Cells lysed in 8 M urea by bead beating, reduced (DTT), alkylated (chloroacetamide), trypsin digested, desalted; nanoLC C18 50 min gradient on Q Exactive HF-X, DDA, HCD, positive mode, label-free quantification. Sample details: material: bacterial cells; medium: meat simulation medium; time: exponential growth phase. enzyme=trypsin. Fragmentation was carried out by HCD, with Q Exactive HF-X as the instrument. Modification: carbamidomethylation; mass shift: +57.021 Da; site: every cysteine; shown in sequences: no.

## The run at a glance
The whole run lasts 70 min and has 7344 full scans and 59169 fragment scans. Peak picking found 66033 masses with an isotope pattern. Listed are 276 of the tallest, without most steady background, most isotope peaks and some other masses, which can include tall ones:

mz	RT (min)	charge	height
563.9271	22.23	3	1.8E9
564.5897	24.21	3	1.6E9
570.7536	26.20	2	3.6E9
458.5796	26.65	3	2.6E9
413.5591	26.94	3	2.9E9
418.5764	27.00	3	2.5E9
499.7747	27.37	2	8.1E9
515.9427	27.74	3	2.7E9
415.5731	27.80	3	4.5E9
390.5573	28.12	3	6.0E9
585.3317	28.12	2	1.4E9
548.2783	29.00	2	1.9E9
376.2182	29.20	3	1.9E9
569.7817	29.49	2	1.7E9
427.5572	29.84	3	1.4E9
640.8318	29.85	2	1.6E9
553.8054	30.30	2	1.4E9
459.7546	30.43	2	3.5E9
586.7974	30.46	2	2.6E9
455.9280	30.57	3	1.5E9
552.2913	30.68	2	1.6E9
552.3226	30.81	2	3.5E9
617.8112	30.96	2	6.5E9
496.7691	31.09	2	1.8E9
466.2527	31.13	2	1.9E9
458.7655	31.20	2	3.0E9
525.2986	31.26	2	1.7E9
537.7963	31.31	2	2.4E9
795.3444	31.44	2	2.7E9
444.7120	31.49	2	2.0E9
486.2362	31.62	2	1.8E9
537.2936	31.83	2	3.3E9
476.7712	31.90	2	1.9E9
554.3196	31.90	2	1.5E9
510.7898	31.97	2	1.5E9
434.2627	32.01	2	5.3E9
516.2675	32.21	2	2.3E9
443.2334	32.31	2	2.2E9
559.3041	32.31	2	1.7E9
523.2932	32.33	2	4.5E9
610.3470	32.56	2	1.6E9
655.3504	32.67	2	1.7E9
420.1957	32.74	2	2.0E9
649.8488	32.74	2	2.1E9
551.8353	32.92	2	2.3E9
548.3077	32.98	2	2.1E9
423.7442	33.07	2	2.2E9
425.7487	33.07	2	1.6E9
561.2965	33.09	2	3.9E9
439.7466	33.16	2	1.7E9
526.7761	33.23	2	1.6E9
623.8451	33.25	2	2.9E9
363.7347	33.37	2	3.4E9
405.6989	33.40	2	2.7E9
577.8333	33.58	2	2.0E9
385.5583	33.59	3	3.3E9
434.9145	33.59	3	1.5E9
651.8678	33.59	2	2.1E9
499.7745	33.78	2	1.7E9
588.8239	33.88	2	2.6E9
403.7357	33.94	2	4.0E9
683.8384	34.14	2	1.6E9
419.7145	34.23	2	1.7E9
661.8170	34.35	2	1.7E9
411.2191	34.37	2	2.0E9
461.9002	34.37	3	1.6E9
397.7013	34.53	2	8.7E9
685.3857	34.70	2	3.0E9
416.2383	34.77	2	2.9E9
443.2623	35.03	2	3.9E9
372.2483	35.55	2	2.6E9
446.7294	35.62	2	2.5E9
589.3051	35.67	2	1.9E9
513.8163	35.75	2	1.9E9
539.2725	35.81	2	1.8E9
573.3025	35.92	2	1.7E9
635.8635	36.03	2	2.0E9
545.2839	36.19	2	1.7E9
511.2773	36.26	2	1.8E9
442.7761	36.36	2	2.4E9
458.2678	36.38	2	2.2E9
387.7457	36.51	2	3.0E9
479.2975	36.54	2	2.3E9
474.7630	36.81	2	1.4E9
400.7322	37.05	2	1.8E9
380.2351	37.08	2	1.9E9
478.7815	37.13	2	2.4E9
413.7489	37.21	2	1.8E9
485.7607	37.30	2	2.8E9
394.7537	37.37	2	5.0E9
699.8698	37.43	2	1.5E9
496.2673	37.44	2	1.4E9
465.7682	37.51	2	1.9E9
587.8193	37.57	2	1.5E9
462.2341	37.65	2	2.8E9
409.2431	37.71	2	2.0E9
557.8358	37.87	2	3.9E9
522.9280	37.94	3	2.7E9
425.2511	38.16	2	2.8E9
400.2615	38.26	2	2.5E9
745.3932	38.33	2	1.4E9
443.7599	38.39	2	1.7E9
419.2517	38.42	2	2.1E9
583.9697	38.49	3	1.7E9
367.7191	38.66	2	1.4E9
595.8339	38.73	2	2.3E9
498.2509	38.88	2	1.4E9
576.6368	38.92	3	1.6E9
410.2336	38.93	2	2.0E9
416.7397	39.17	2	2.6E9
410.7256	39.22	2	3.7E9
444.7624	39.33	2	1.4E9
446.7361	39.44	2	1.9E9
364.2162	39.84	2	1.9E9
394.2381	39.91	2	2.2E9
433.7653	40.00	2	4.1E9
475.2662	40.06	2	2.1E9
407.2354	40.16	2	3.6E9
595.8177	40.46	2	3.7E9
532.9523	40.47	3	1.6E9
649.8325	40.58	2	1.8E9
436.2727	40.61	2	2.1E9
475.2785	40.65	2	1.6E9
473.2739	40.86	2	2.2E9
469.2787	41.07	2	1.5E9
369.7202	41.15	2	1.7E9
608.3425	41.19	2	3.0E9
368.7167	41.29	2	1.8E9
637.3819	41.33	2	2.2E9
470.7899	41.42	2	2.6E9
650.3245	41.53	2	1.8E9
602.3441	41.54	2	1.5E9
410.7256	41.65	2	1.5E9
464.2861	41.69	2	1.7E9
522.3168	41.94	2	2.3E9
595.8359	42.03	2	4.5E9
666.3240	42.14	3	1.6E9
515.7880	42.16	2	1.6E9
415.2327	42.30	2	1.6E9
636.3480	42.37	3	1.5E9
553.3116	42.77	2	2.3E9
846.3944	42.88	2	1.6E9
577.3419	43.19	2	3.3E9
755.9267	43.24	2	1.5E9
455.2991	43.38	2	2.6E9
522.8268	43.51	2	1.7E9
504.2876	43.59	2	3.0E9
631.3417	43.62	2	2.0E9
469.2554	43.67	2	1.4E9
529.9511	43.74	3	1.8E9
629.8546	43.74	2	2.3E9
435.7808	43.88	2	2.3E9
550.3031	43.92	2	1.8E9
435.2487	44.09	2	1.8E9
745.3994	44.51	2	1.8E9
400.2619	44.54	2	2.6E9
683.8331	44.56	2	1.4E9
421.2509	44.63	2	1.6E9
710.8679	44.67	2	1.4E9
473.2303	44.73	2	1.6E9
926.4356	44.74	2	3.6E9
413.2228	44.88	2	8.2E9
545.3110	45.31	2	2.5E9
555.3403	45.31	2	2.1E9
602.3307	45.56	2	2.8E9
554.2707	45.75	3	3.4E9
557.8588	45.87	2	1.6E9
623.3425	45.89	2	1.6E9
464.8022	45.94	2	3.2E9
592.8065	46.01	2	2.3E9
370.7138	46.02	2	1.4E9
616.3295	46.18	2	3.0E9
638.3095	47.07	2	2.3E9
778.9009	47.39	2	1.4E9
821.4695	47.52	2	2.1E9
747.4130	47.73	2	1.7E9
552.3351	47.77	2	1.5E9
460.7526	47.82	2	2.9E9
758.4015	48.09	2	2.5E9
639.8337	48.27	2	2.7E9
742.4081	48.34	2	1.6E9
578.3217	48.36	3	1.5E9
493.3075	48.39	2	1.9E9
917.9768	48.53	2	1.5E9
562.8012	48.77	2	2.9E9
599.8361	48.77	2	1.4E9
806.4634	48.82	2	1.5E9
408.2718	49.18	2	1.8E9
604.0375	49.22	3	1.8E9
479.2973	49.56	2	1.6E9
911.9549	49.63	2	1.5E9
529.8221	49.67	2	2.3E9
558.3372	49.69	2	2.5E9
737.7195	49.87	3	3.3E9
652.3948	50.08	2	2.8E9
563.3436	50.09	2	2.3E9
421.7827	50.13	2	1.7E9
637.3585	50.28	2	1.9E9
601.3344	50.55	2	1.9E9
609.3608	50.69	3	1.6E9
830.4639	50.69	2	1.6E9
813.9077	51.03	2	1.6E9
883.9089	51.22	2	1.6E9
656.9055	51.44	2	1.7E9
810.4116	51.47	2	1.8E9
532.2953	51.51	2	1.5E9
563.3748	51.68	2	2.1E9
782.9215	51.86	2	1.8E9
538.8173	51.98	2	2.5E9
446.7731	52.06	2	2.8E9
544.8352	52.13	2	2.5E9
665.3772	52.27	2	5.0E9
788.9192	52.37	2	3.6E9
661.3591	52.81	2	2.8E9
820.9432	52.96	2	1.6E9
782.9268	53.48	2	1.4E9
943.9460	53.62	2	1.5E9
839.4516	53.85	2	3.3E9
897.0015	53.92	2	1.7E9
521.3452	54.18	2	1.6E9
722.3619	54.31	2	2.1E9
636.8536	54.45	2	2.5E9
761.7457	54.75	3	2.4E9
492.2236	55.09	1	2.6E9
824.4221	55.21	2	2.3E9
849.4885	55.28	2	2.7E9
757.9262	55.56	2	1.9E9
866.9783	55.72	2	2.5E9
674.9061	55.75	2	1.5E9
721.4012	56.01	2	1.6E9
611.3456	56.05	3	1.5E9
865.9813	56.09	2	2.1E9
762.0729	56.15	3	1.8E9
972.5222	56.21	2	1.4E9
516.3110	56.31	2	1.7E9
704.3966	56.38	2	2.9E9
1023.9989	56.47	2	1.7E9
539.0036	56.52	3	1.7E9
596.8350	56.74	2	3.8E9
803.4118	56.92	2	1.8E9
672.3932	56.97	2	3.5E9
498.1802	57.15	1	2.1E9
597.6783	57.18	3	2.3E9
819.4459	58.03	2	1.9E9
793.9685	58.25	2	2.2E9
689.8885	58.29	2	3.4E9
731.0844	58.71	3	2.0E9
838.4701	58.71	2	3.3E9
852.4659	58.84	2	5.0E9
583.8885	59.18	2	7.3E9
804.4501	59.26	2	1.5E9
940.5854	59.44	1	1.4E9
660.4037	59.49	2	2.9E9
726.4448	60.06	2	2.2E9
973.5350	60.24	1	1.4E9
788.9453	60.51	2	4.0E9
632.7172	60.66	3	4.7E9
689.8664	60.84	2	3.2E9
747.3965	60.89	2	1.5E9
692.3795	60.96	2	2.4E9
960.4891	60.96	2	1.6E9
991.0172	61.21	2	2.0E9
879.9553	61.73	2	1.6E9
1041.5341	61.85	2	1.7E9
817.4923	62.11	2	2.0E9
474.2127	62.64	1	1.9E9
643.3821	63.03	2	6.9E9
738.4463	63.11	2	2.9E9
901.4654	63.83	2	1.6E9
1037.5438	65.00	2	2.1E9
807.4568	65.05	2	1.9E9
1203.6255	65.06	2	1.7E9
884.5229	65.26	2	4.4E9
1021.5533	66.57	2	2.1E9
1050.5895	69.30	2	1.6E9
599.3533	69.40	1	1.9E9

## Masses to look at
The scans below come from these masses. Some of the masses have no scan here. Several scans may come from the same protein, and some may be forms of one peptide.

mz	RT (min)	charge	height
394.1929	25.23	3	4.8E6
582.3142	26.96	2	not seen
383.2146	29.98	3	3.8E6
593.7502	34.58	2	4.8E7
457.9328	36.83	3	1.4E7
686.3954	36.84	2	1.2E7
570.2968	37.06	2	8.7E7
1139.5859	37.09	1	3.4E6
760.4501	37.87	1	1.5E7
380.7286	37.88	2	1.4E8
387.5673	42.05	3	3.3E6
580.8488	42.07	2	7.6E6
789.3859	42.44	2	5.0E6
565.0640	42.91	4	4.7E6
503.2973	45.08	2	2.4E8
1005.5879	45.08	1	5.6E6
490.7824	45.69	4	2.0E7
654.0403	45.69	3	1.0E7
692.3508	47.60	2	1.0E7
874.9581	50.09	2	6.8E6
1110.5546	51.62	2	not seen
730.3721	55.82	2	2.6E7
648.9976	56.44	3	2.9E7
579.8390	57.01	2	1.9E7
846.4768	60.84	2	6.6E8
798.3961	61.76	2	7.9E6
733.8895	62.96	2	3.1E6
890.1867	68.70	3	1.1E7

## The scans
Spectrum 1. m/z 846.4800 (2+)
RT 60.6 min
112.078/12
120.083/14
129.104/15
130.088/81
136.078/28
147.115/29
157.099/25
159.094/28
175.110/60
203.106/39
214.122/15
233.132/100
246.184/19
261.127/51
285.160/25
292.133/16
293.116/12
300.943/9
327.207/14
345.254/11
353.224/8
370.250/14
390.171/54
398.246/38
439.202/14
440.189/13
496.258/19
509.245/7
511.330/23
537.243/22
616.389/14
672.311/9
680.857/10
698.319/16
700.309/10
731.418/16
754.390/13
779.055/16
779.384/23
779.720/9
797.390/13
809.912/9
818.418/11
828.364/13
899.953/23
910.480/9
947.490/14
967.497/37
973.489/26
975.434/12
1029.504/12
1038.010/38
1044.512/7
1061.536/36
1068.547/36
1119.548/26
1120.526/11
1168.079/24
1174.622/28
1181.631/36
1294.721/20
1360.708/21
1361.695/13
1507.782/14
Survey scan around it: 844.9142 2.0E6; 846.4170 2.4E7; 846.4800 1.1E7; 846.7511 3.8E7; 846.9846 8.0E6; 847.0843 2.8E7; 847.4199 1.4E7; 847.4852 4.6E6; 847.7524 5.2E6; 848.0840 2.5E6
Rank 1: AAAALILTGLVSDGYTR - 0.99
Fragment ions: 496.258 [y(4)] | 698.319 [y(6)] | 797.390 [y(7)] | 910.480 [y(8)] | 967.497 [y(9)] | 1068.547 [y(10)] | 1181.631 [y(11)] | 1294.721 [y(12)] | 214.122 [b(3)] | 285.160 [b(4)] | 398.246 [b(5)] | 511.330 [b(6)] | 779.384 [y(7)-H2O] | 731.418 [y(14)-NH3²⁺] | 370.250 [a(5)] | 327.207 [internal AAAL] | 136.078 [Imm-Y]
Probably co-isolated: TTPYEFYQFWLNTDDRDVVK, charge 3, m/z 846.42; its peaks: 147.115 [y(1)] | 203.106 [b(2)] | 246.184 [y(2)] | 345.254 [y(3)] | 616.389 [y(5)] | 947.490 [y(8)] | 1061.536 [y(9)] | 1174.622 [y(10)] | 1360.708 [y(11)] | 1507.782 [y(12)]

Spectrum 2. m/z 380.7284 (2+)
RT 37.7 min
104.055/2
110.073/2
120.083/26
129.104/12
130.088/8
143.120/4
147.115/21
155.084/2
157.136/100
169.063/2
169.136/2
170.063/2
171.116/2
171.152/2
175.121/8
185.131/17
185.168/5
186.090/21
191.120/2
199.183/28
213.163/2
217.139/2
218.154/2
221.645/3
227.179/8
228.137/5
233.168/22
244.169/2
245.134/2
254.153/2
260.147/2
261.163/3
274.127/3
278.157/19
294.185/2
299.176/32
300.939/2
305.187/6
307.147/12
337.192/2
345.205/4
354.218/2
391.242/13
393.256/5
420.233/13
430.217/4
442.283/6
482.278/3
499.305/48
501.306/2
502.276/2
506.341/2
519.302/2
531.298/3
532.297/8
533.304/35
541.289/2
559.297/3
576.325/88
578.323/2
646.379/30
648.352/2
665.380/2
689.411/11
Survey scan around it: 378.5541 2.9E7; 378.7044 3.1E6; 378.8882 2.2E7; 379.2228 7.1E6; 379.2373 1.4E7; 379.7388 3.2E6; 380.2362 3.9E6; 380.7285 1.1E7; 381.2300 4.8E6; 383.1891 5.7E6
Rank 1: ALGQLMK - 0.99
Fragment ions: 147.115 [y(1)] | 278.157 [y(2)] | 391.242 [y(3)] | 519.302 [y(4)] | 576.325 [y(5)] | 689.411 [y(6)] | 345.205 [y(6)²⁺] | 185.131 [b(2)] | 129.104 [y(1)-H2O] | 130.088 [y(1)-NH3] | 260.147 [y(2)-H2O] | 502.276 [y(4)-NH3] | 559.297 [y(5)-NH3] | 157.136 [a(2)] | 143.120 [internal LG-CO] | 171.116 [internal LG] | 186.090 [internal GQ] | 217.139 [internal LM-CO] | 245.134 [internal LM] | 299.176 [internal LGQ] | 430.217 [internal GQLM] | 104.055 [Imm-M]

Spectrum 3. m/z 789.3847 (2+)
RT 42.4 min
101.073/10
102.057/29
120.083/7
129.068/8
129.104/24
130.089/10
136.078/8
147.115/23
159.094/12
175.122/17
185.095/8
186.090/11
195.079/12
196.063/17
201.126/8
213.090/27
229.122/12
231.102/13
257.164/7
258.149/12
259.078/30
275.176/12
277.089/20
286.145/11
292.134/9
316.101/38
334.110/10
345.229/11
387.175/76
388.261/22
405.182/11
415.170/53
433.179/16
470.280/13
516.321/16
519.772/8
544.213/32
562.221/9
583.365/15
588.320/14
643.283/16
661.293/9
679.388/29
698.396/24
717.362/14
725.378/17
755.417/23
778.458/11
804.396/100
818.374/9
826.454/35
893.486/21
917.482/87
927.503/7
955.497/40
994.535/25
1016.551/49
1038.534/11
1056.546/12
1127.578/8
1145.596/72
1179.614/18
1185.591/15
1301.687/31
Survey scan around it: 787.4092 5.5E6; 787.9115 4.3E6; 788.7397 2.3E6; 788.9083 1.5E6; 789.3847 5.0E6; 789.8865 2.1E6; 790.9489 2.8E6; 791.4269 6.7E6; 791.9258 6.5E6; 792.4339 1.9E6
Rank 1: EM[Oxidation]GVEVISENEGLR - 0.90
Fragment ions: 175.122 [y(1)] | 345.229 [y(3)] | 588.320 [y(5)] | 717.362 [y(6)] | 804.396 [y(7)] | 917.482 [y(8)] | 1016.551 [y(9)] | 1145.596 [y(10)] | 1301.687 [y(12)] | 277.089 [b(2)] | 334.110 [b(3)] | 433.179 [b(4)] | 562.221 [b(5)] | 661.293 [b(6)] | 1127.578 [y(10)-H2O] | 213.090 [b(2)-CH4SO] | 259.078 [b(2)-H2O] | 316.101 [b(3)-H2O] | 415.170 [b(4)-H2O] | 544.213 [b(5)-H2O] | 643.283 [b(6)-H2O] | 102.057 [a(1)] | 201.126 [internal IS] | 229.122 [internal VE] | 286.145 [internal GVE]
Probably co-isolated: RIAEIDGAETEGQTDVYQLQK, charge 3, m/z 788.74; its peaks: 147.115 [y(1)] | 275.176 [y(2)] | 388.261 [y(3)] | 470.280 [b(4)] | 516.321 [y(4)] | 583.365 [b(5)] | 679.388 [y(5)] | 698.396 [b(6)] | 755.417 [b(7)] | 778.458 [y(6)] | 826.454 [b(8)] | 893.486 [y(7)] | 955.497 [b(9)] | 994.535 [y(8)] | 1056.546 [b(10)] | 1179.614 [y(10)] | 1185.591 [b(11)]

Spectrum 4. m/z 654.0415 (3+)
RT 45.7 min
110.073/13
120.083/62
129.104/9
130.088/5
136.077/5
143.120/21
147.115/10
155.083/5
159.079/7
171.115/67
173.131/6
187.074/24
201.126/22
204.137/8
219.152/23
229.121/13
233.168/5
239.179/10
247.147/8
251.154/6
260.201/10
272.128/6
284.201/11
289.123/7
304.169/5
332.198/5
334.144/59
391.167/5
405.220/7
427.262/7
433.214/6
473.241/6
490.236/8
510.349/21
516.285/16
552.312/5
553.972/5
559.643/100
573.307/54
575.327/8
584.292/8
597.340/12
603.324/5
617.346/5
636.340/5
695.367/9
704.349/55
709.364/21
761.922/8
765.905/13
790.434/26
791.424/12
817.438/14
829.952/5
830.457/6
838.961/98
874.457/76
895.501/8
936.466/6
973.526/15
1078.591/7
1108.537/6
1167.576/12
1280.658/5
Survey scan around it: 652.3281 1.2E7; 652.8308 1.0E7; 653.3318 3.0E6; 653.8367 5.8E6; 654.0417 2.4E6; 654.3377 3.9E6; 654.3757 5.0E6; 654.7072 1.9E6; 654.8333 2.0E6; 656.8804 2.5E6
Rank 1: VALPGGCAIGSRPVDLHLK - 0.90
Fragment ions: 147.115 [y(1)] | 260.201 [y(2)] | 510.349 [y(4)] | 761.922 [y(14)²⁺] | 790.434 [y(15)²⁺] | 838.961 [y(16)²⁺] | 559.643 [y(16)³⁺] | 895.501 [y(17)²⁺] | 597.340 [y(17)³⁺] | 171.115 [b(2)] | 284.201 [b(3)] | 129.104 [y(1)-H2O] | 130.088 [y(1)-NH3] | 829.952 [y(16)-H2O²⁺] | 143.120 [a(2)] | 110.073 [Imm-H] | 830.457 [y(16)-H2O²⁺ isotope]

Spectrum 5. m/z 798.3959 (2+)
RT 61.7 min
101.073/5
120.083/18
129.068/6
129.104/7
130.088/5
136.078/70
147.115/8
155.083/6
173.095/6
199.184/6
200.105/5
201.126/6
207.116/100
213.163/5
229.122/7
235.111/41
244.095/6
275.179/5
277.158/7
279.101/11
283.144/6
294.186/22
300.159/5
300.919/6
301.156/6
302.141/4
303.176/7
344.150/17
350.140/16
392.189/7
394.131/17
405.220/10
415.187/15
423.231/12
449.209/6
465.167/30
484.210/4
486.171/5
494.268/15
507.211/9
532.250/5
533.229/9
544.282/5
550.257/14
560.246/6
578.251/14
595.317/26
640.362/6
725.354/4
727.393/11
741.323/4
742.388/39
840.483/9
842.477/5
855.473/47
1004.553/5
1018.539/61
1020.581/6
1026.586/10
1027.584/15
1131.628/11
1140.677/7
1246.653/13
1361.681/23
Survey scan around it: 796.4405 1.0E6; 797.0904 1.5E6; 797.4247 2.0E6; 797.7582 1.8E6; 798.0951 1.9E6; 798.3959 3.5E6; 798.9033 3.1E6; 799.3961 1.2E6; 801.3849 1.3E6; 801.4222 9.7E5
Rank 1: AYDDLYLFTAEFK - 0.99
Fragment ions: 147.115 [y(1)] | 294.186 [y(2)] | 423.231 [y(3)] | 494.268 [y(4)] | 595.317 [y(5)] | 742.388 [y(6)] | 855.473 [y(7)] | 1018.539 [y(8)] | 1131.628 [y(9)] | 1246.653 [y(10)] | 1361.681 [y(11)] | 235.111 [b(2)] | 350.140 [b(3)] | 465.167 [b(4)] | 578.251 [b(5)] | 741.323 [b(6)] | 129.104 [y(1)-H2O] | 130.088 [y(1)-NH3] | 277.158 [y(2)-NH3] | 405.220 [y(3)-H2O] | 725.354 [y(6)-NH3] | 560.246 [b(5)-H2O] | 207.116 [a(2)] | 550.257 [a(5)] | 155.083 [internal TA-H2O] | 173.095 [internal TA] | 201.126 [internal DL-CO] | 229.122 [internal DL] | 279.101 [internal YD] | 302.141 [internal TAE] | 344.150 [internal DDL] | 392.189 [internal DLY] | 394.131 [internal YDD] | 449.209 [internal FTAE] | 120.083 [Imm-F] | 136.078 [Imm-Y]

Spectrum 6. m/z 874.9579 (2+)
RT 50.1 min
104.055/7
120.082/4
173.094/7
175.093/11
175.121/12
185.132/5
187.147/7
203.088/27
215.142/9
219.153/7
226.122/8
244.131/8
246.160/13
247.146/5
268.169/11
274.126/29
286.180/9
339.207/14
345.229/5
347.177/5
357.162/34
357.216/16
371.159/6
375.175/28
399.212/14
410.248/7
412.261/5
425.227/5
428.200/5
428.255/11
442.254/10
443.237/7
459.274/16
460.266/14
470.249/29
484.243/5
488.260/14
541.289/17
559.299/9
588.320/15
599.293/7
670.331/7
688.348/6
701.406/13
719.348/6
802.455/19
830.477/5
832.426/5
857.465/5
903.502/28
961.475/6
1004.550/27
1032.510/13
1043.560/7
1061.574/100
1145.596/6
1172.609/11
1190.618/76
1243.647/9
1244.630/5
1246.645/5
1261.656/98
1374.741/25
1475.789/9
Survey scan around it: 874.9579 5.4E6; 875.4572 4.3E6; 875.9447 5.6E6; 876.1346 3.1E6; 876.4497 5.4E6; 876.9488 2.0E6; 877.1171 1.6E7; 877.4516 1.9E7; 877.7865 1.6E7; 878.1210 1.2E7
Rank 1: MAATLAEGTTTLENVAR - 0.99
Fragment ions: 175.121 [y(1)] | 246.160 [y(2)] | 345.229 [y(3)] | 459.274 [y(4)] | 588.320 [y(5)] | 701.406 [y(6)] | 802.455 [y(7)] | 903.502 [y(8)] | 1004.550 [y(9)] | 1061.574 [y(10)] | 1190.618 [y(11)] | 1261.656 [y(12)] | 1374.741 [y(13)] | 1475.789 [y(14)] | 203.088 [b(2)] | 274.126 [b(3)] | 375.175 [b(4)] | 488.260 [b(5)] | 559.299 [b(6)] | 688.348 [b(7)] | 1043.560 [y(10)-H2O] | 1172.609 [y(11)-H2O] | 1243.647 [y(12)-H2O] | 1244.630 [y(12)-NH3] | 357.162 [b(4)-H2O] | 470.249 [b(5)-H2O] | 541.289 [b(6)-H2O] | 670.331 [b(7)-H2O] | 175.093 [a(2)] | 347.177 [a(4)] | 460.266 [a(5)] | 173.094 [internal AT] | 185.132 [internal LA] | 187.147 [internal TL-CO] | 215.142 [internal TL] | 226.122 [internal AAT-H2O] | 244.131 [internal AAT] | 268.169 [internal ATL-H2O] | 286.180 [internal ATL] | 357.216 [internal AATL] | 104.055 [Imm-M]

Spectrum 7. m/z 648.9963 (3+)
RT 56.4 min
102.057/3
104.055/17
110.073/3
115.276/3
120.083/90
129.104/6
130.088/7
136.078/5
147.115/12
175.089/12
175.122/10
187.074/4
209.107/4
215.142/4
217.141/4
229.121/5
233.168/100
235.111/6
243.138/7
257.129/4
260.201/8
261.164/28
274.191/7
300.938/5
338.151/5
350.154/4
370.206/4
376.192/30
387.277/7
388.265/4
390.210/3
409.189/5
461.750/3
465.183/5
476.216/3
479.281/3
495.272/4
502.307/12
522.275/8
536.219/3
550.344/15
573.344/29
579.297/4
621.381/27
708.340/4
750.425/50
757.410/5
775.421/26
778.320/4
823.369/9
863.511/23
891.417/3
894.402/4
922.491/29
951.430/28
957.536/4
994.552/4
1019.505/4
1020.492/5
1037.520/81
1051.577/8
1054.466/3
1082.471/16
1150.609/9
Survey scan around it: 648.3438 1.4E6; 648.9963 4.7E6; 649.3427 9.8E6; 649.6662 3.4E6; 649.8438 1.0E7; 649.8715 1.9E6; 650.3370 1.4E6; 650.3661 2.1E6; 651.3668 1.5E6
Rank 1: AHEALGEDAGMIEAYLVR - 0.99
Fragment ions: 175.122 [y(1)] | 274.191 [y(2)] | 387.277 [y(3)] | 550.344 [y(4)] | 621.381 [y(5)] | 750.425 [y(6)] | 863.511 [y(7)] | 994.552 [y(8)] | 1051.577 [y(9)] | 209.107 [b(2)] | 338.151 [b(3)] | 409.189 [b(4)] | 522.275 [b(5)] | 579.297 [b(6)] | 708.340 [b(7)] | 823.369 [b(8)] | 894.402 [b(9)] | 951.430 [b(10)] | 476.216 [b(10)²⁺] | 1082.471 [b(11)] | 102.057 [Imm-E] | 104.055 [Imm-M] | 110.073 [Imm-H] | 136.078 [Imm-Y]

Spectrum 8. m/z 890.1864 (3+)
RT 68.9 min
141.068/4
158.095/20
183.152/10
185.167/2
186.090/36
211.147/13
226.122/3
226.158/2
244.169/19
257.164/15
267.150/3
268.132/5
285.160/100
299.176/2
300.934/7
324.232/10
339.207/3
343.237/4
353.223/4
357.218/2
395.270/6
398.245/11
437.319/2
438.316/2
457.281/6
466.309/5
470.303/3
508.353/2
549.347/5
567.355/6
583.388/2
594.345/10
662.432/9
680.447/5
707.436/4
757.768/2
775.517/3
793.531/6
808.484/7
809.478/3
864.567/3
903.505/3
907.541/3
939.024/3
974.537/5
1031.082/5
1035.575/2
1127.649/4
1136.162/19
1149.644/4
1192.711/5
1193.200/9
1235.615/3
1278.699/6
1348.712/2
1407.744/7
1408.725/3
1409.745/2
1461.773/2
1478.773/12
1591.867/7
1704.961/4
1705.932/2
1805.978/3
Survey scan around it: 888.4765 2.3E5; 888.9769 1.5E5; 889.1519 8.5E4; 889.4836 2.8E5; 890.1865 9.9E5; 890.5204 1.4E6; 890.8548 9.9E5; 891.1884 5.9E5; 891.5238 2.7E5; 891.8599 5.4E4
Rank 1: NAVLPIIAATLLAEENQVTLHNVPK - 0.99
Fragment ions: 244.169 [y(2)] | 343.237 [y(3)] | 457.281 [y(4)] | 594.345 [y(5)] | 707.436 [y(6)] | 808.484 [y(7)] | 907.541 [y(8)] | 1149.644 [y(10)] | 1278.699 [y(11)] | 1407.744 [y(12)] | 1478.773 [y(13)] | 1591.867 [y(14)] | 1704.961 [y(15)] | 1805.978 [y(16)] | 903.505 [y(16)²⁺] | 939.024 [y(17)²⁺] | 974.537 [y(18)²⁺] | 1031.082 [y(19)²⁺] | 1136.162 [y(21)²⁺] | 1192.711 [y(22)²⁺] | 186.090 [b(2)] | 285.160 [b(3)] | 398.245 [b(4)] | 226.158 [y(2)-H2O] | 1461.773 [y(13)-NH3] | 1127.649 [y(21)-NH3²⁺] | 267.150 [b(3)-H2O] | 268.132 [b(3)-NH3] | 158.095 [a(2)] | 257.164 [a(3)] | 183.152 [internal LP-CO] | 211.147 [internal LP] | 324.232 [internal LPI] | 357.218 [internal IAAT] | 395.270 [internal PIIA] | 437.319 [internal LPII] | 466.309 [internal PIIAA] | 567.355 [internal PIIAAT]

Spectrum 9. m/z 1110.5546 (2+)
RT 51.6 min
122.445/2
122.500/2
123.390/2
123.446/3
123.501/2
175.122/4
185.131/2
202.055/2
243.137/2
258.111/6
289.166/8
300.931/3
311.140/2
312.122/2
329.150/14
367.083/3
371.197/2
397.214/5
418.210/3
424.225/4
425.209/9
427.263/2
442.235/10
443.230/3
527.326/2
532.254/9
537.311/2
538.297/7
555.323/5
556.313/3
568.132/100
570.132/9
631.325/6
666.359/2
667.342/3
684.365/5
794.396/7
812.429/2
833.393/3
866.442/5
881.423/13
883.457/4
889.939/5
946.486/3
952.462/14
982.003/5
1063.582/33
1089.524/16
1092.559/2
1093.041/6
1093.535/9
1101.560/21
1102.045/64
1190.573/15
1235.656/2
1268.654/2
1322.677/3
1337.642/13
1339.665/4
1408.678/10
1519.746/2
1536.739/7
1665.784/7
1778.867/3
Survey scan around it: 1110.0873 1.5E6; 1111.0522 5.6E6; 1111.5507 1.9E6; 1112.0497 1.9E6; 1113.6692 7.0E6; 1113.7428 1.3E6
Rank 1: QEALLEQAFTHASYVNENR - 0.99
Fragment ions: 175.122 [y(1)] | 289.166 [y(2)] | 418.210 [y(3)] | 532.254 [y(4)] | 631.325 [y(5)] | 794.396 [y(6)] | 881.423 [y(7)] | 952.462 [y(8)] | 1089.524 [y(9)] | 1190.573 [y(10)] | 1337.642 [y(11)] | 1408.678 [y(12)] | 1536.739 [y(13)] | 1665.784 [y(14)] | 833.393 [y(14)²⁺] | 1778.867 [y(15)] | 889.939 [y(15)²⁺] | 946.486 [y(16)²⁺] | 982.003 [y(17)²⁺] | 258.111 [b(2)] | 329.150 [b(3)] | 442.235 [b(4)] | 555.323 [b(5)] | 684.365 [b(6)] | 812.429 [b(7)] | 883.457 [b(8)] | 1268.654 [b(11)] | 311.140 [b(3)-H2O] | 312.122 [b(3)-NH3] | 424.225 [b(4)-H2O] | 425.209 [b(4)-NH3] | 537.311 [b(5)-H2O] | 538.297 [b(5)-NH3] | 666.359 [b(6)-H2O] | 667.342 [b(6)-NH3] | 866.442 [b(8)-NH3] | 527.326 [a(5)] | 1102.045 [p-NH3²⁺] | 185.131 [internal AL] | 243.137 [internal LE] | 371.197 [internal LEQ] | 427.263 [internal EALL]

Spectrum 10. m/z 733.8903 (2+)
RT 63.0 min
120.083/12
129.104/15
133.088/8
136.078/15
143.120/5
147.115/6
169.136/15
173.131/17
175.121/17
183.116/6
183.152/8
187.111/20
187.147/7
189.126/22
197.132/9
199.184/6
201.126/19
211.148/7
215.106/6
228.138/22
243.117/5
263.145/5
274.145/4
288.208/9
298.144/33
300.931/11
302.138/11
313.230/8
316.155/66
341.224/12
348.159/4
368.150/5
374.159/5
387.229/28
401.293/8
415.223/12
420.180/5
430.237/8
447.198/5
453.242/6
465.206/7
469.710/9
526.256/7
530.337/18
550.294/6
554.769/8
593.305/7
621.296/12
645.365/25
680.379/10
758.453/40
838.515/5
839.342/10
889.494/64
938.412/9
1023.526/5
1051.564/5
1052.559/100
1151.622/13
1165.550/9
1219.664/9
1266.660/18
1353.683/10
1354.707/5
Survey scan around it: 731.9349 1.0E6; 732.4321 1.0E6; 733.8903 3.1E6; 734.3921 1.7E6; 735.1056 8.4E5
Rank 1: LSDVYMIN[Deamidated]ELLR - 0.99
Fragment ions: 175.121 [y(1)] | 288.208 [y(2)] | 401.293 [y(3)] | 530.337 [y(4)] | 645.365 [y(5)] | 758.453 [y(6)] | 889.494 [y(7)] | 1052.559 [y(8)] | 1151.622 [y(9)] | 1266.660 [y(10)] | 1353.683 [y(11)] | 201.126 [b(2)] | 316.155 [b(3)] | 415.223 [b(4)] | 183.116 [b(2)-H2O] | 298.144 [b(3)-H2O] | 173.131 [a(2)] | 387.229 [a(4)] | 187.111 [internal DV-CO] | 215.106 [internal DV] | 263.145 [internal VY] | 302.138 [internal SDV] | 465.206 [internal SDVY] | 136.078 [Imm-Y]

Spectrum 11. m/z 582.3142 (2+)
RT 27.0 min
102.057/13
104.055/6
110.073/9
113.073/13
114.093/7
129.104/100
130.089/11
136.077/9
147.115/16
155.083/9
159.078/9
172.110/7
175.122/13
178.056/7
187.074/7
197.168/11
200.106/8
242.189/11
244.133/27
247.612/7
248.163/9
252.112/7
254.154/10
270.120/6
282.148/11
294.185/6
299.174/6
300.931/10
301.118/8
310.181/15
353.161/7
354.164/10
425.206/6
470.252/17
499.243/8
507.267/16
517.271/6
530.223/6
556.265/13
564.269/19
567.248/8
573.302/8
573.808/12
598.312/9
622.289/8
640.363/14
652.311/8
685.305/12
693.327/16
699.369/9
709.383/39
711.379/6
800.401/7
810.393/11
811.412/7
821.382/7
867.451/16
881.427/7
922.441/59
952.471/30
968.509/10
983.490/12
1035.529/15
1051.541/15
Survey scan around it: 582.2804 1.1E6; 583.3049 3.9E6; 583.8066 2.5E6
Rank 1: KITQADGW[Oxidation]TK - 0.75
Fragment ions: 147.115 [y(1)] | 248.163 [y(2)] | 507.267 [y(4)] | 622.289 [y(5)] | 693.327 [y(6)] | 821.382 [y(7)] | 922.441 [y(8)] | 1035.529 [y(9)] | 242.189 [b(2)] | 129.104 [y(1)-H2O] | 130.089 [y(1)-NH3] | 573.302 [p-H2O²⁺] | 573.808 [p-NH3²⁺]

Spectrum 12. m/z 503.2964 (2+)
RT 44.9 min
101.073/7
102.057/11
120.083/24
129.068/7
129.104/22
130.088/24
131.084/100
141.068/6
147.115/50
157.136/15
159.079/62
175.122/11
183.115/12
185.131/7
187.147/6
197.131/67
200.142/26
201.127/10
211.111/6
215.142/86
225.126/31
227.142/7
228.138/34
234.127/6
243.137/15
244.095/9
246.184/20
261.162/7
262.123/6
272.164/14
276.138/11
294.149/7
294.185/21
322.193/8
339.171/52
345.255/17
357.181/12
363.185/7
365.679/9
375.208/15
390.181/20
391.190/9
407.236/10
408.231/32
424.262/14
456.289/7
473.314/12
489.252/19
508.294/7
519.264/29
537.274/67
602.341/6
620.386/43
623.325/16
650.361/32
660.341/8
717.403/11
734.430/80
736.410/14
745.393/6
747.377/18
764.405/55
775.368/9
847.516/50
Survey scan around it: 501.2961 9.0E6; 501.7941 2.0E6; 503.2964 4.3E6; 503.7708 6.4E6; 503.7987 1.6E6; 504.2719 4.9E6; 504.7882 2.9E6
Rank 1: SALNFQVVK - 0.99
Fragment ions: 147.115 [y(1)] | 246.184 [y(2)] | 345.255 [y(3)] | 473.314 [y(4)] | 620.386 [y(5)] | 734.430 [y(6)] | 847.516 [y(7)] | 424.262 [y(7)²⁺] | 159.079 [b(2)] | 272.164 [b(3)] | 129.104 [y(1)-H2O] | 130.088 [y(1)-NH3] | 456.289 [y(4)-NH3] | 717.403 [y(6)-NH3] | 141.068 [b(2)-H2O] | 131.084 [a(2)] | 375.208 [internal LNF] | 390.181 [internal NFQ] | 489.252 [internal NFQV] | 101.073 [Imm-Q] | 120.083 [Imm-F]

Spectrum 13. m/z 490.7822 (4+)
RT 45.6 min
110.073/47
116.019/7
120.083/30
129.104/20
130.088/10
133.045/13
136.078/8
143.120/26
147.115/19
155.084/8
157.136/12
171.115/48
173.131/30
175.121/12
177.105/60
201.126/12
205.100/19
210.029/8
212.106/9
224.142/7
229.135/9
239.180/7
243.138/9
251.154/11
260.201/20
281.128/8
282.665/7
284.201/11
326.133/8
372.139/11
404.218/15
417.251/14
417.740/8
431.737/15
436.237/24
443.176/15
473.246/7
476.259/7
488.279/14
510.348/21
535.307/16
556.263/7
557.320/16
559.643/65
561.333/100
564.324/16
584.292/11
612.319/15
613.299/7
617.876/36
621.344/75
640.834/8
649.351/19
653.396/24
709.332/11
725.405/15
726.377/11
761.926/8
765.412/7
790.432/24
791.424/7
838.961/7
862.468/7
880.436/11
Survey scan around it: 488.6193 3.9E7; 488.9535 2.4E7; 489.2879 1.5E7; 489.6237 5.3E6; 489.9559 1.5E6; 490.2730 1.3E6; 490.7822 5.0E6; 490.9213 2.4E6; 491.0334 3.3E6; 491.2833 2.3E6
Same neutral mass as scan 4, at another charge and at about the same time. Recurring here: scan 4's b(3), y(1), y(2), y(4), y(14)²⁺, y(15)²⁺, y(16)²⁺ and y(16)³⁺.
Rank 1: VALPGGCAIGSRPVDLHLK - 0.99
Fragment ions: 147.115 [y(1)] | 260.201 [y(2)] | 510.348 [y(4)] | 561.333 [y(10)²⁺] | 617.876 [y(11)²⁺] | 653.396 [y(12)²⁺] | 761.926 [y(14)²⁺] | 790.432 [y(15)²⁺] | 838.961 [y(16)²⁺] | 559.643 [y(16)³⁺] | 171.115 [b(2)] | 284.201 [b(3)] | 726.377 [b(8)] | 129.104 [y(1)-H2O] | 130.088 [y(1)-NH3] | 143.120 [a(2)] | 212.106 [internal PGG] | 372.139 [internal PGGC] | 443.176 [internal PGGCA] | 556.263 [internal PGGCAI] | 110.073 [Imm-H] | 133.045 [Imm-C(cam)]

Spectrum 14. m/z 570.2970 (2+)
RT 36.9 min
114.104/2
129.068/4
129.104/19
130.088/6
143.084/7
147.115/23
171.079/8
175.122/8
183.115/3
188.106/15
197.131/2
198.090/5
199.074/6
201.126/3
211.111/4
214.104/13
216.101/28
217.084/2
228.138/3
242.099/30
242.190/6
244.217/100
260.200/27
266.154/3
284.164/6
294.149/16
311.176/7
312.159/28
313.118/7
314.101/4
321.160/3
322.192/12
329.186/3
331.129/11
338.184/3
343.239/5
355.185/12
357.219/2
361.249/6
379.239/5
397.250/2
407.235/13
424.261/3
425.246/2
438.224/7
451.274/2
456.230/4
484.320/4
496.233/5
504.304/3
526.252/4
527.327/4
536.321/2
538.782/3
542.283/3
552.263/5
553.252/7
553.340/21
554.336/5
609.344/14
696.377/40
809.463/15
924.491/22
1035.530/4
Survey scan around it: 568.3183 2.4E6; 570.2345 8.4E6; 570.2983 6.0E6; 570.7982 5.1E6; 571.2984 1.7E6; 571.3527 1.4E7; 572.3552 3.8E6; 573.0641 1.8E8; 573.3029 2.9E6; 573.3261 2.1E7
Rank 1: NTDISGTIYR - 0.99
Fragment ions: 175.122 [y(1)] | 338.184 [y(2)] | 451.274 [y(3)] | 609.344 [y(5)] | 696.377 [y(6)] | 809.463 [y(7)] | 924.491 [y(8)] | 216.101 [b(2)] | 331.129 [b(3)] | 321.160 [y(2)-NH3] | 198.090 [b(2)-H2O] | 199.074 [b(2)-NH3] | 313.118 [b(3)-H2O] | 314.101 [b(3)-NH3] | 188.106 [a(2)]

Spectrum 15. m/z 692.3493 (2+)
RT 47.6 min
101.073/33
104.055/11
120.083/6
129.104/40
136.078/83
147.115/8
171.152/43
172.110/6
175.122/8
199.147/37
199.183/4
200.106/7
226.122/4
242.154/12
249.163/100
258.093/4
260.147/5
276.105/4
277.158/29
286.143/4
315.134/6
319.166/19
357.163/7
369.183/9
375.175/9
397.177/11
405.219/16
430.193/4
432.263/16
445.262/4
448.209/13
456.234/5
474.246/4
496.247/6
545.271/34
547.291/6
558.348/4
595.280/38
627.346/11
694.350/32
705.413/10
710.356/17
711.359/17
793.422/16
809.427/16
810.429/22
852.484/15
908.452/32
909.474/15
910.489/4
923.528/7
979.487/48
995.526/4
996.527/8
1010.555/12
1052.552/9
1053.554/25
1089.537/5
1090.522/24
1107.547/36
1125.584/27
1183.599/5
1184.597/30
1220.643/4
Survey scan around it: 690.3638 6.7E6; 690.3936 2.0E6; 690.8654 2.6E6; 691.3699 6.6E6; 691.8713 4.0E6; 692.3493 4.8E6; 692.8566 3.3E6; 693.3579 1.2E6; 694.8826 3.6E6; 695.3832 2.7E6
Rank 1: YLQADVVFEGDK - 0.90
Fragment ions: 147.115 [y(1)] | 319.166 [y(3)] | 448.209 [y(4)] | 595.280 [y(5)] | 694.350 [y(6)] | 793.422 [y(7)] | 908.452 [y(8)] | 979.487 [y(9)] | 1107.547 [y(10)] | 1220.643 [y(11)] | 277.158 [b(2)] | 405.219 [b(3)] | 129.104 [y(1)-H2O] | 1089.537 [y(10)-H2O] | 1090.522 [y(10)-NH3] | 545.271 [y(10)-H2O²⁺] | 249.163 [a(2)] | 172.110 [internal QA-CO] | 200.106 [internal QA] | 242.154 [internal LQ] | 286.143 [internal ADV] | 315.134 [internal QAD] | 101.073 [Imm-Q] | 120.083 [Imm-F] | 136.078 [Imm-Y]
Probably co-isolated: VVMGSVVYDGSLR, charge 2, m/z 691.37; its peaks: 175.122 [y(1)] | 199.147 [b(2)] | 432.263 [y(4)] | 474.246 [b(5)] | 547.291 [y(5)] | 710.356 [y(6)] | 809.427 [y(7)] | 995.526 [y(9)] | 1052.552 [y(10)] | 1183.599 [y(11)]

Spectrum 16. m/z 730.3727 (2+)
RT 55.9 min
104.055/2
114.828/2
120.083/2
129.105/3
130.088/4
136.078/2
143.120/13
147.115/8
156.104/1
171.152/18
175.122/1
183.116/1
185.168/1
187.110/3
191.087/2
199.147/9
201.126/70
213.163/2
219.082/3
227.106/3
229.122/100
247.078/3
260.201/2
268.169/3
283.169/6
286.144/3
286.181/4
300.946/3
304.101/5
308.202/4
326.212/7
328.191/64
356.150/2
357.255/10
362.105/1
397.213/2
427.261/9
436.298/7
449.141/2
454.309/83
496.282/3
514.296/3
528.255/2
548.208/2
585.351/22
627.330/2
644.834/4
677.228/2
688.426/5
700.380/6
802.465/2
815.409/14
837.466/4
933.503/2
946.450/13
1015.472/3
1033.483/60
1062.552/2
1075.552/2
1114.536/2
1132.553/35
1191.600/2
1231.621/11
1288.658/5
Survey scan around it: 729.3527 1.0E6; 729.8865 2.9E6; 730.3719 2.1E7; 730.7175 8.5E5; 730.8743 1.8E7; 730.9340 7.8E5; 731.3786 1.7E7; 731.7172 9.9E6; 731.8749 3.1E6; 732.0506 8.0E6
Rank 1: DIVVSMDDMPPLK - 0.99
Fragment ions: 147.115 [y(1)] | 260.201 [y(2)] | 357.255 [y(3)] | 454.309 [y(4)] | 585.351 [y(5)] | 700.380 [y(6)] | 815.409 [y(7)] | 946.450 [y(8)] | 1033.483 [y(9)] | 1132.553 [y(10)] | 1231.621 [y(11)] | 229.122 [b(2)] | 328.191 [b(3)] | 427.261 [b(4)] | 514.296 [b(5)] | 129.105 [y(1)-H2O] | 130.088 [y(1)-NH3] | 436.298 [y(4)-H2O] | 1015.472 [y(9)-H2O] | 1114.536 [y(10)-H2O] | 496.282 [b(5)-H2O] | 627.330 [b(6)-H2O] | 201.126 [a(2)] | 171.152 [internal VV-CO] | 185.168 [internal IV-CO] | 187.110 [internal VS] | 191.087 [internal SM-CO] | 199.147 [internal VV] | 213.163 [internal IV] | 219.082 [internal SM] | 247.078 [internal MD] | 268.169 [internal VVS-H2O] | 286.181 [internal VVS] | 308.202 [internal PPL] | 362.105 [internal MDD] | 449.141 [internal SMDD] | 104.055 [Imm-M]

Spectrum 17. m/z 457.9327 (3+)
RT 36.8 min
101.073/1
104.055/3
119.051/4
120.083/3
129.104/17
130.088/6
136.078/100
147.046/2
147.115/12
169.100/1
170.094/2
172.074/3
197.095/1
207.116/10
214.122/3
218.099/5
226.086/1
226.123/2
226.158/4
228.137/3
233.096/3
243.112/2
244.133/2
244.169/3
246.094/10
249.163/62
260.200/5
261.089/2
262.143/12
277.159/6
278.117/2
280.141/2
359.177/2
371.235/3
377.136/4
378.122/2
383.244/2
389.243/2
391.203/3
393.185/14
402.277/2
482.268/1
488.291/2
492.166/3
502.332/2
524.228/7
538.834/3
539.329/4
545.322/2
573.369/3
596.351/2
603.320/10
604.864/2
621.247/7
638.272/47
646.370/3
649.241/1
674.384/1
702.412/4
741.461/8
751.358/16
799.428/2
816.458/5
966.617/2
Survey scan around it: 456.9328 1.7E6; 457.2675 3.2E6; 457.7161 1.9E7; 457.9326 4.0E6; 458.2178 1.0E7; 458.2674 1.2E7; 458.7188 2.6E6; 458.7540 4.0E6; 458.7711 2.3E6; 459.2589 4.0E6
Rank 1: YNQPKPEIAALK - 0.99
Fragment ions: 147.115 [y(1)] | 260.200 [y(2)] | 402.277 [y(4)] | 741.461 [y(7)] | 371.235 [y(7)²⁺] | 966.617 [y(9)] | 604.864 [y(11)²⁺] | 278.117 [b(2)] | 129.104 [y(1)-H2O] | 130.088 [y(1)-NH3] | 538.834 [y(10)-H2O²⁺] | 539.329 [y(10)-NH3²⁺] | 596.351 [y(11)-NH3²⁺] | 261.089 [b(2)-NH3] | 482.268 [internal PEIAA] | 101.073 [Imm-Q] | 136.078 [Imm-Y]
Probably co-isolated: YINMMDK, charge 2, m/z 457.71; its peaks: 262.143 [y(2)] | 277.159 [b(2)] | 391.203 [b(3)] | 393.185 [y(3)] | 524.228 [y(4)] | 638.272 [y(5)] | 751.358 [y(6)]

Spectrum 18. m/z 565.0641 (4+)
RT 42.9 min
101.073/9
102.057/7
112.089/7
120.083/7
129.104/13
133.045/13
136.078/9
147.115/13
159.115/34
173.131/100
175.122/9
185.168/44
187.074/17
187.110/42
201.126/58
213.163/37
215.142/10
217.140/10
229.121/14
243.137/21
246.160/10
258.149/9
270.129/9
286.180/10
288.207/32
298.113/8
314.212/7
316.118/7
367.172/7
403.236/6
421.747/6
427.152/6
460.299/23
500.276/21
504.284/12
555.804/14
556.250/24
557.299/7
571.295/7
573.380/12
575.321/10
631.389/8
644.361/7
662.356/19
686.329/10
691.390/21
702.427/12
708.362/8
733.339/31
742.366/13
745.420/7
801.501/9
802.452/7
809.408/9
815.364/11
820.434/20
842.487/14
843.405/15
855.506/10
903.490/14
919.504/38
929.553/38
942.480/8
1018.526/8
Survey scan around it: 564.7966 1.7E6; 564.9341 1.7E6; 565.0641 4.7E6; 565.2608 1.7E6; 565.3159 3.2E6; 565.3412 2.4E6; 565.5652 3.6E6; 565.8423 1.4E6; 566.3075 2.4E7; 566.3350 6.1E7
Rank 1: TVIMN[Deamidated]GRKPLQGAEVSATDLR - 0.65
Fragment ions: 175.122 [y(1)] | 288.207 [y(2)] | 403.236 [y(3)] | 504.284 [y(4)] | 575.321 [y(5)] | 662.356 [y(6)] | 1018.526 [y(10)] | 201.126 [b(2)] | 314.212 [b(3)] | 173.131 [a(2)] | 258.149 [internal VSA] | 101.073 [Imm-Q] | 102.057 [Imm-E] | 112.089 [Imm-R-NH3]

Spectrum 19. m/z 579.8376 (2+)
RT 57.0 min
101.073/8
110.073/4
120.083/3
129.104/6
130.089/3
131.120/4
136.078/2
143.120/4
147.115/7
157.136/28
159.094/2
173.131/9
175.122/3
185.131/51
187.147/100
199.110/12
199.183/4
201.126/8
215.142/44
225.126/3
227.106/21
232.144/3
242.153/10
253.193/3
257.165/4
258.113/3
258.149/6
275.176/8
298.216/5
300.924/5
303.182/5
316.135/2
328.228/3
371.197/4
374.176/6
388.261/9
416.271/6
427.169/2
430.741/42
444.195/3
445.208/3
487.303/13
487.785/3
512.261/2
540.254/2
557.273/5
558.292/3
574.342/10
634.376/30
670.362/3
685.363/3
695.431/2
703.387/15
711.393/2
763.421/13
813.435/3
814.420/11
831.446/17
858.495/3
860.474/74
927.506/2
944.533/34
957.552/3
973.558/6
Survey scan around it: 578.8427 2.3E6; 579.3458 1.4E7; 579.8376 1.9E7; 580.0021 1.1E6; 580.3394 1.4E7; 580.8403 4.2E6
Rank 1: TLLQEWLQK - 0.99
Fragment ions: 147.115 [y(1)] | 275.176 [y(2)] | 388.261 [y(3)] | 574.342 [y(4)] | 703.387 [y(5)] | 831.446 [y(6)] | 944.533 [y(7)] | 215.142 [b(2)] | 328.228 [b(3)] | 129.104 [y(1)-H2O] | 130.089 [y(1)-NH3] | 257.165 [y(2)-H2O] | 258.149 [y(2)-NH3] | 813.435 [y(6)-H2O] | 814.420 [y(6)-NH3] | 927.506 [y(7)-NH3] | 187.147 [a(2)] | 371.197 [internal LQE] | 444.195 [internal QEW] | 101.073 [Imm-Q] | 159.094 [Imm-W]
Probably co-isolated: ALLPEFALAGR, charge 2, m/z 579.35; its peaks: 175.122 [y(1)] | 185.131 [b(2)] | 232.144 [y(2)] | 298.216 [b(3)] | 303.182 [y(3)] | 487.303 [y(5)] | 634.376 [y(6)] | 763.421 [y(7)] | 860.474 [y(8)] | 973.558 [y(9)]

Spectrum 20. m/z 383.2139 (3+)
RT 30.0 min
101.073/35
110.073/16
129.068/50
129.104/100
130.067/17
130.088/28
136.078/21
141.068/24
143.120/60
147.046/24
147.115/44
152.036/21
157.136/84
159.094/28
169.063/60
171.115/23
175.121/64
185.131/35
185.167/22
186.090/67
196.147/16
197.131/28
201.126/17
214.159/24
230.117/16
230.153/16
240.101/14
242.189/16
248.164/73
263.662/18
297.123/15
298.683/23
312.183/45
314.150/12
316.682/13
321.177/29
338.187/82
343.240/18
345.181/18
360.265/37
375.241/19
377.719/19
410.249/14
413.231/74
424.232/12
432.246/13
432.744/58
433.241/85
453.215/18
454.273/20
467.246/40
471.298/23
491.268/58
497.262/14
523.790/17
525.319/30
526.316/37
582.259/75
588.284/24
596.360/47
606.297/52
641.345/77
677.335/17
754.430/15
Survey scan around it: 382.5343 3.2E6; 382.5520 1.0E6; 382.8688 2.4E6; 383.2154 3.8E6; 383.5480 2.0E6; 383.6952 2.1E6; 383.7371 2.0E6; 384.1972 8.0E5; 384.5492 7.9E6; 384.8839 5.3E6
Rank 1: KITQADGWTK - 0.99
Fragment ions: 147.115 [y(1)] | 248.164 [y(2)] | 491.268 [y(4)] | 606.297 [y(5)] | 677.335 [y(6)] | 242.189 [b(2)] | 343.240 [b(3)] | 471.298 [b(4)] | 129.104 [y(1)-H2O] | 130.088 [y(1)-NH3] | 230.153 [y(2)-H2O] | 588.284 [y(5)-H2O] | 454.273 [b(4)-NH3] | 101.073 [Imm-Q] | 159.094 [Imm-W]

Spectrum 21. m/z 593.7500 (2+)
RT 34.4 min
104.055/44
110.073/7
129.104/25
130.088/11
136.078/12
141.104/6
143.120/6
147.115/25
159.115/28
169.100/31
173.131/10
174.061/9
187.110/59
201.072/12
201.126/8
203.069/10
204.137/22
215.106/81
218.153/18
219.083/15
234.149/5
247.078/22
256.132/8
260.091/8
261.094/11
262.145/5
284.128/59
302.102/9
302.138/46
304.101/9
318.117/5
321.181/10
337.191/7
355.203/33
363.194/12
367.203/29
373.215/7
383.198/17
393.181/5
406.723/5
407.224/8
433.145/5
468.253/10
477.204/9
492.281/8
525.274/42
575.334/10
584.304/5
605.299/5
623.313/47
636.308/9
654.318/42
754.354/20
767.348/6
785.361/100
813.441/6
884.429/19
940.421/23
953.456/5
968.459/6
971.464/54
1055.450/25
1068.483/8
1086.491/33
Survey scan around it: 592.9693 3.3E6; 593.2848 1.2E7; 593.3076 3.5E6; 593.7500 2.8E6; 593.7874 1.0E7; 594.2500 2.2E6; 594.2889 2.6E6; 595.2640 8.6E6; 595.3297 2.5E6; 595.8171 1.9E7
Rank 1: MDGEMPYTDK - 0.99
Fragment ions: 147.115 [y(1)] | 262.145 [y(2)] | 363.194 [y(3)] | 623.313 [y(5)] | 754.354 [y(6)] | 940.421 [y(8)] | 1055.450 [y(9)] | 247.078 [b(2)] | 304.101 [b(3)] | 433.145 [b(4)] | 129.104 [y(1)-H2O] | 130.088 [y(1)-NH3] | 605.299 [y(5)-H2O] | 219.083 [a(2)] | 302.102 [internal DGE] | 318.117 [internal GEM] | 477.204 [internal PYTD] | 104.055 [Imm-M] | 136.078 [Imm-Y]
Probably co-isolated: VDSVMEGTYGK, charge 2, m/z 593.28; its peaks: 204.137 [y(2)] | 215.106 [b(2)] | 302.138 [b(3)] | 367.203 [y(3)] | 468.253 [y(4)] | 525.274 [y(5)] | 654.318 [y(6)] | 785.361 [y(7)] | 884.429 [y(8)] | 971.464 [y(9)] | 1086.491 [y(10)]

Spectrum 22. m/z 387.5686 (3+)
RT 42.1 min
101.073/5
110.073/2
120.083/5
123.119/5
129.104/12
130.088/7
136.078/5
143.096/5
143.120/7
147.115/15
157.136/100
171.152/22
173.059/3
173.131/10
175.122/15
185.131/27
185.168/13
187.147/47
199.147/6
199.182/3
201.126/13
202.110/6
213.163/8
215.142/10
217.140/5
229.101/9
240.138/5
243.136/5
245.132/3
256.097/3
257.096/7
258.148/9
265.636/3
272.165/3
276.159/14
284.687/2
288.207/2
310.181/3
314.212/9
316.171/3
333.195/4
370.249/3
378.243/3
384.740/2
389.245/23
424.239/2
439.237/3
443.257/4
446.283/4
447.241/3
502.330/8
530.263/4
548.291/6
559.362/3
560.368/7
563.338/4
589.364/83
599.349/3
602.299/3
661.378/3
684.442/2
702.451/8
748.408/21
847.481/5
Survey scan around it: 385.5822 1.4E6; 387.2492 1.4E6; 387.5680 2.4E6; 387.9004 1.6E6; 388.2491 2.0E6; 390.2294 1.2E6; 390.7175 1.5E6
Rank 1: TLVVSLTHYK - 0.90
Fragment ions: 147.115 [y(1)] | 310.181 [y(2)] | 447.241 [y(3)] | 548.291 [y(4)] | 661.378 [y(5)] | 748.408 [y(6)] | 847.481 [y(7)] | 424.239 [y(7)²⁺] | 215.142 [b(2)] | 314.212 [b(3)] | 129.104 [y(1)-H2O] | 130.088 [y(1)-NH3] | 187.147 [a(2)] | 439.237 [internal SLTH] | 110.073 [Imm-H] | 136.078 [Imm-Y]

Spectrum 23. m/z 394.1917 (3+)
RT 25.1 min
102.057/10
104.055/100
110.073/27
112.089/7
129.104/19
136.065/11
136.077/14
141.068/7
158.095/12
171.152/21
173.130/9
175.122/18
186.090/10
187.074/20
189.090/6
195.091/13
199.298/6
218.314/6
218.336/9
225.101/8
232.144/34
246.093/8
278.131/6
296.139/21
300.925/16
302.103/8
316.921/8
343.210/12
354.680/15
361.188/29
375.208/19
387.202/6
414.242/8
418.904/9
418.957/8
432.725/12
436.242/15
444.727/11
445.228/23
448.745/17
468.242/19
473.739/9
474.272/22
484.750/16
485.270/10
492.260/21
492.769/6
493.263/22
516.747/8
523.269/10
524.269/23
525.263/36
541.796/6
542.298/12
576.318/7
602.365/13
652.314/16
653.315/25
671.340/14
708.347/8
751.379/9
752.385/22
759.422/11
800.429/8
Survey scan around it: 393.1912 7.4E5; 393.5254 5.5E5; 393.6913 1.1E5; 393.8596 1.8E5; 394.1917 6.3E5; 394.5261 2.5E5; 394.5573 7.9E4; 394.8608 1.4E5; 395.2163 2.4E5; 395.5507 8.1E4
Rank 1: MNADM[Oxidation]KIEGR - 0.99
Fragment ions: 175.122 [y(1)] | 232.144 [y(2)] | 361.188 [y(3)] | 474.272 [y(4)] | 602.365 [y(5)] | 375.208 [y(6)²⁺] | 432.725 [y(7)²⁺] | 468.242 [y(8)²⁺] | 525.263 [y(9)²⁺] | 246.093 [b(2)] | 158.095 [y(1)-NH3] | 343.210 [y(6)-CH4SO²⁺] | 436.242 [y(8)-CH4SO²⁺] | 493.263 [y(9)-CH4SO²⁺] | 516.747 [y(9)-NH3²⁺] | 102.057 [Imm-E] | 104.055 [Imm-M] | 112.089 [Imm-R-NH3]

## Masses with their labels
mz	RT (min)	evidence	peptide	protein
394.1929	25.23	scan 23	MNADM[Oxidation]KIEGR	murA
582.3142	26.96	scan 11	KITQADGW[Oxidation]TK (uncertain)	DNA-binding protein (A0A291BV87), if the peptide is right
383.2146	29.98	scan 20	KITQADGWTK	DNA-binding protein (A0A291BV87)
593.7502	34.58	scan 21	MDGEMPYTDK	DNA-binding protein (A0A291BV87)
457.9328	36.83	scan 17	YNQPKPEIAALK	Uncharacterized protein (A0A1D2LHG5)
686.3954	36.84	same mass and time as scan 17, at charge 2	YNQPKPEIAALK	Uncharacterized protein (A0A1D2LHG5)
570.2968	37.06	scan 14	NTDISGTIYR	DNA-binding protein (A0A291BV87)
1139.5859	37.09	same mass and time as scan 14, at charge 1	NTDISGTIYR	DNA-binding protein (A0A291BV87)
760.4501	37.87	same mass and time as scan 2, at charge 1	ALGQLMK	DNA-binding protein (A0A291BV87)
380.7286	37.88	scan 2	ALGQLMK	DNA-binding protein (A0A291BV87)
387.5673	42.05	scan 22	TLVVSLTHYK	Uncharacterized protein (A0A1D2LHG5)
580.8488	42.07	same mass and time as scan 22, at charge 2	TLVVSLTHYK	Uncharacterized protein (A0A1D2LHG5)
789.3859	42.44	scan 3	EM[Oxidation]GVEVISENEGLR	murA
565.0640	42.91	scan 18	TVIMN[Deamidated]GRKPLQGAEVSATDLR (uncertain)	murA, if the peptide is right
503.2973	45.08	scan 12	SALNFQVVK	Aldoketomutase (A0A1D2L2M7)
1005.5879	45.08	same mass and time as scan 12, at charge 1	SALNFQVVK	Aldoketomutase (A0A1D2L2M7)
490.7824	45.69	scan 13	VALPGGCAIGSRPVDLHLK	murA
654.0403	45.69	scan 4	VALPGGCAIGSRPVDLHLK	murA
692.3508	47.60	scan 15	YLQADVVFEGDK	murA
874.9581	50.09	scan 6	MAATLAEGTTTLENVAR	murA
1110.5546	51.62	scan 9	QEALLEQAFTHASYVNENR	rnc
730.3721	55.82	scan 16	DIVVSMDDMPPLK	DNA-binding protein (A0A291BV87)
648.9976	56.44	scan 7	AHEALGEDAGMIEAYLVR	DNA-binding protein (A0A291BV87)
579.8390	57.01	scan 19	TLLQEWLQK	rnc
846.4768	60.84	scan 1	AAAALILTGLVSDGYTR	murA
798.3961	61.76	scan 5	AYDDLYLFTAEFK	Uncharacterized protein (A0A1D2LHG5)
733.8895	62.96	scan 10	LSDVYMIN[Deamidated]ELLR	murA
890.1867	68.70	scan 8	NAVLPIIAATLLAEENQVTLHNVPK	murA

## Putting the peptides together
- Scans 1, 3, 4, 6, 8, 10, 13, 15 and 23: 8 peptides of UDP-N-acetylglucosamine 1-carboxyvinyltransferase (murA, A0A1D2JY01). These scans cover residues 23-71, 111-129, 172-188, 269-282, 341-350 and 372-388 of its 433 residues. Scan 18 may belong here too.
- Scans 2, 7, 14, 16, 20 and 21: 6 peptides of DNA-binding protein (BTBSAS_100025, A0A291BV87). These scans cover residues 104-116, 161-170, 224-251, 271-277 and 280-289 of its 308 residues. Scan 11 may belong here too.
- Scans 5, 17 and 22: 3 peptides of Uncharacterized protein (BTBSAS_80039, A0A1D2LHG5). These scans cover residues 65-74 and 181-205 of its 209 residues.
- Scans 9 and 19: 2 peptides of Ribonuclease 3 (rnc, A0A1D2KVZ1). These scans cover residues 17-35 and 162-170 of its 233 residues.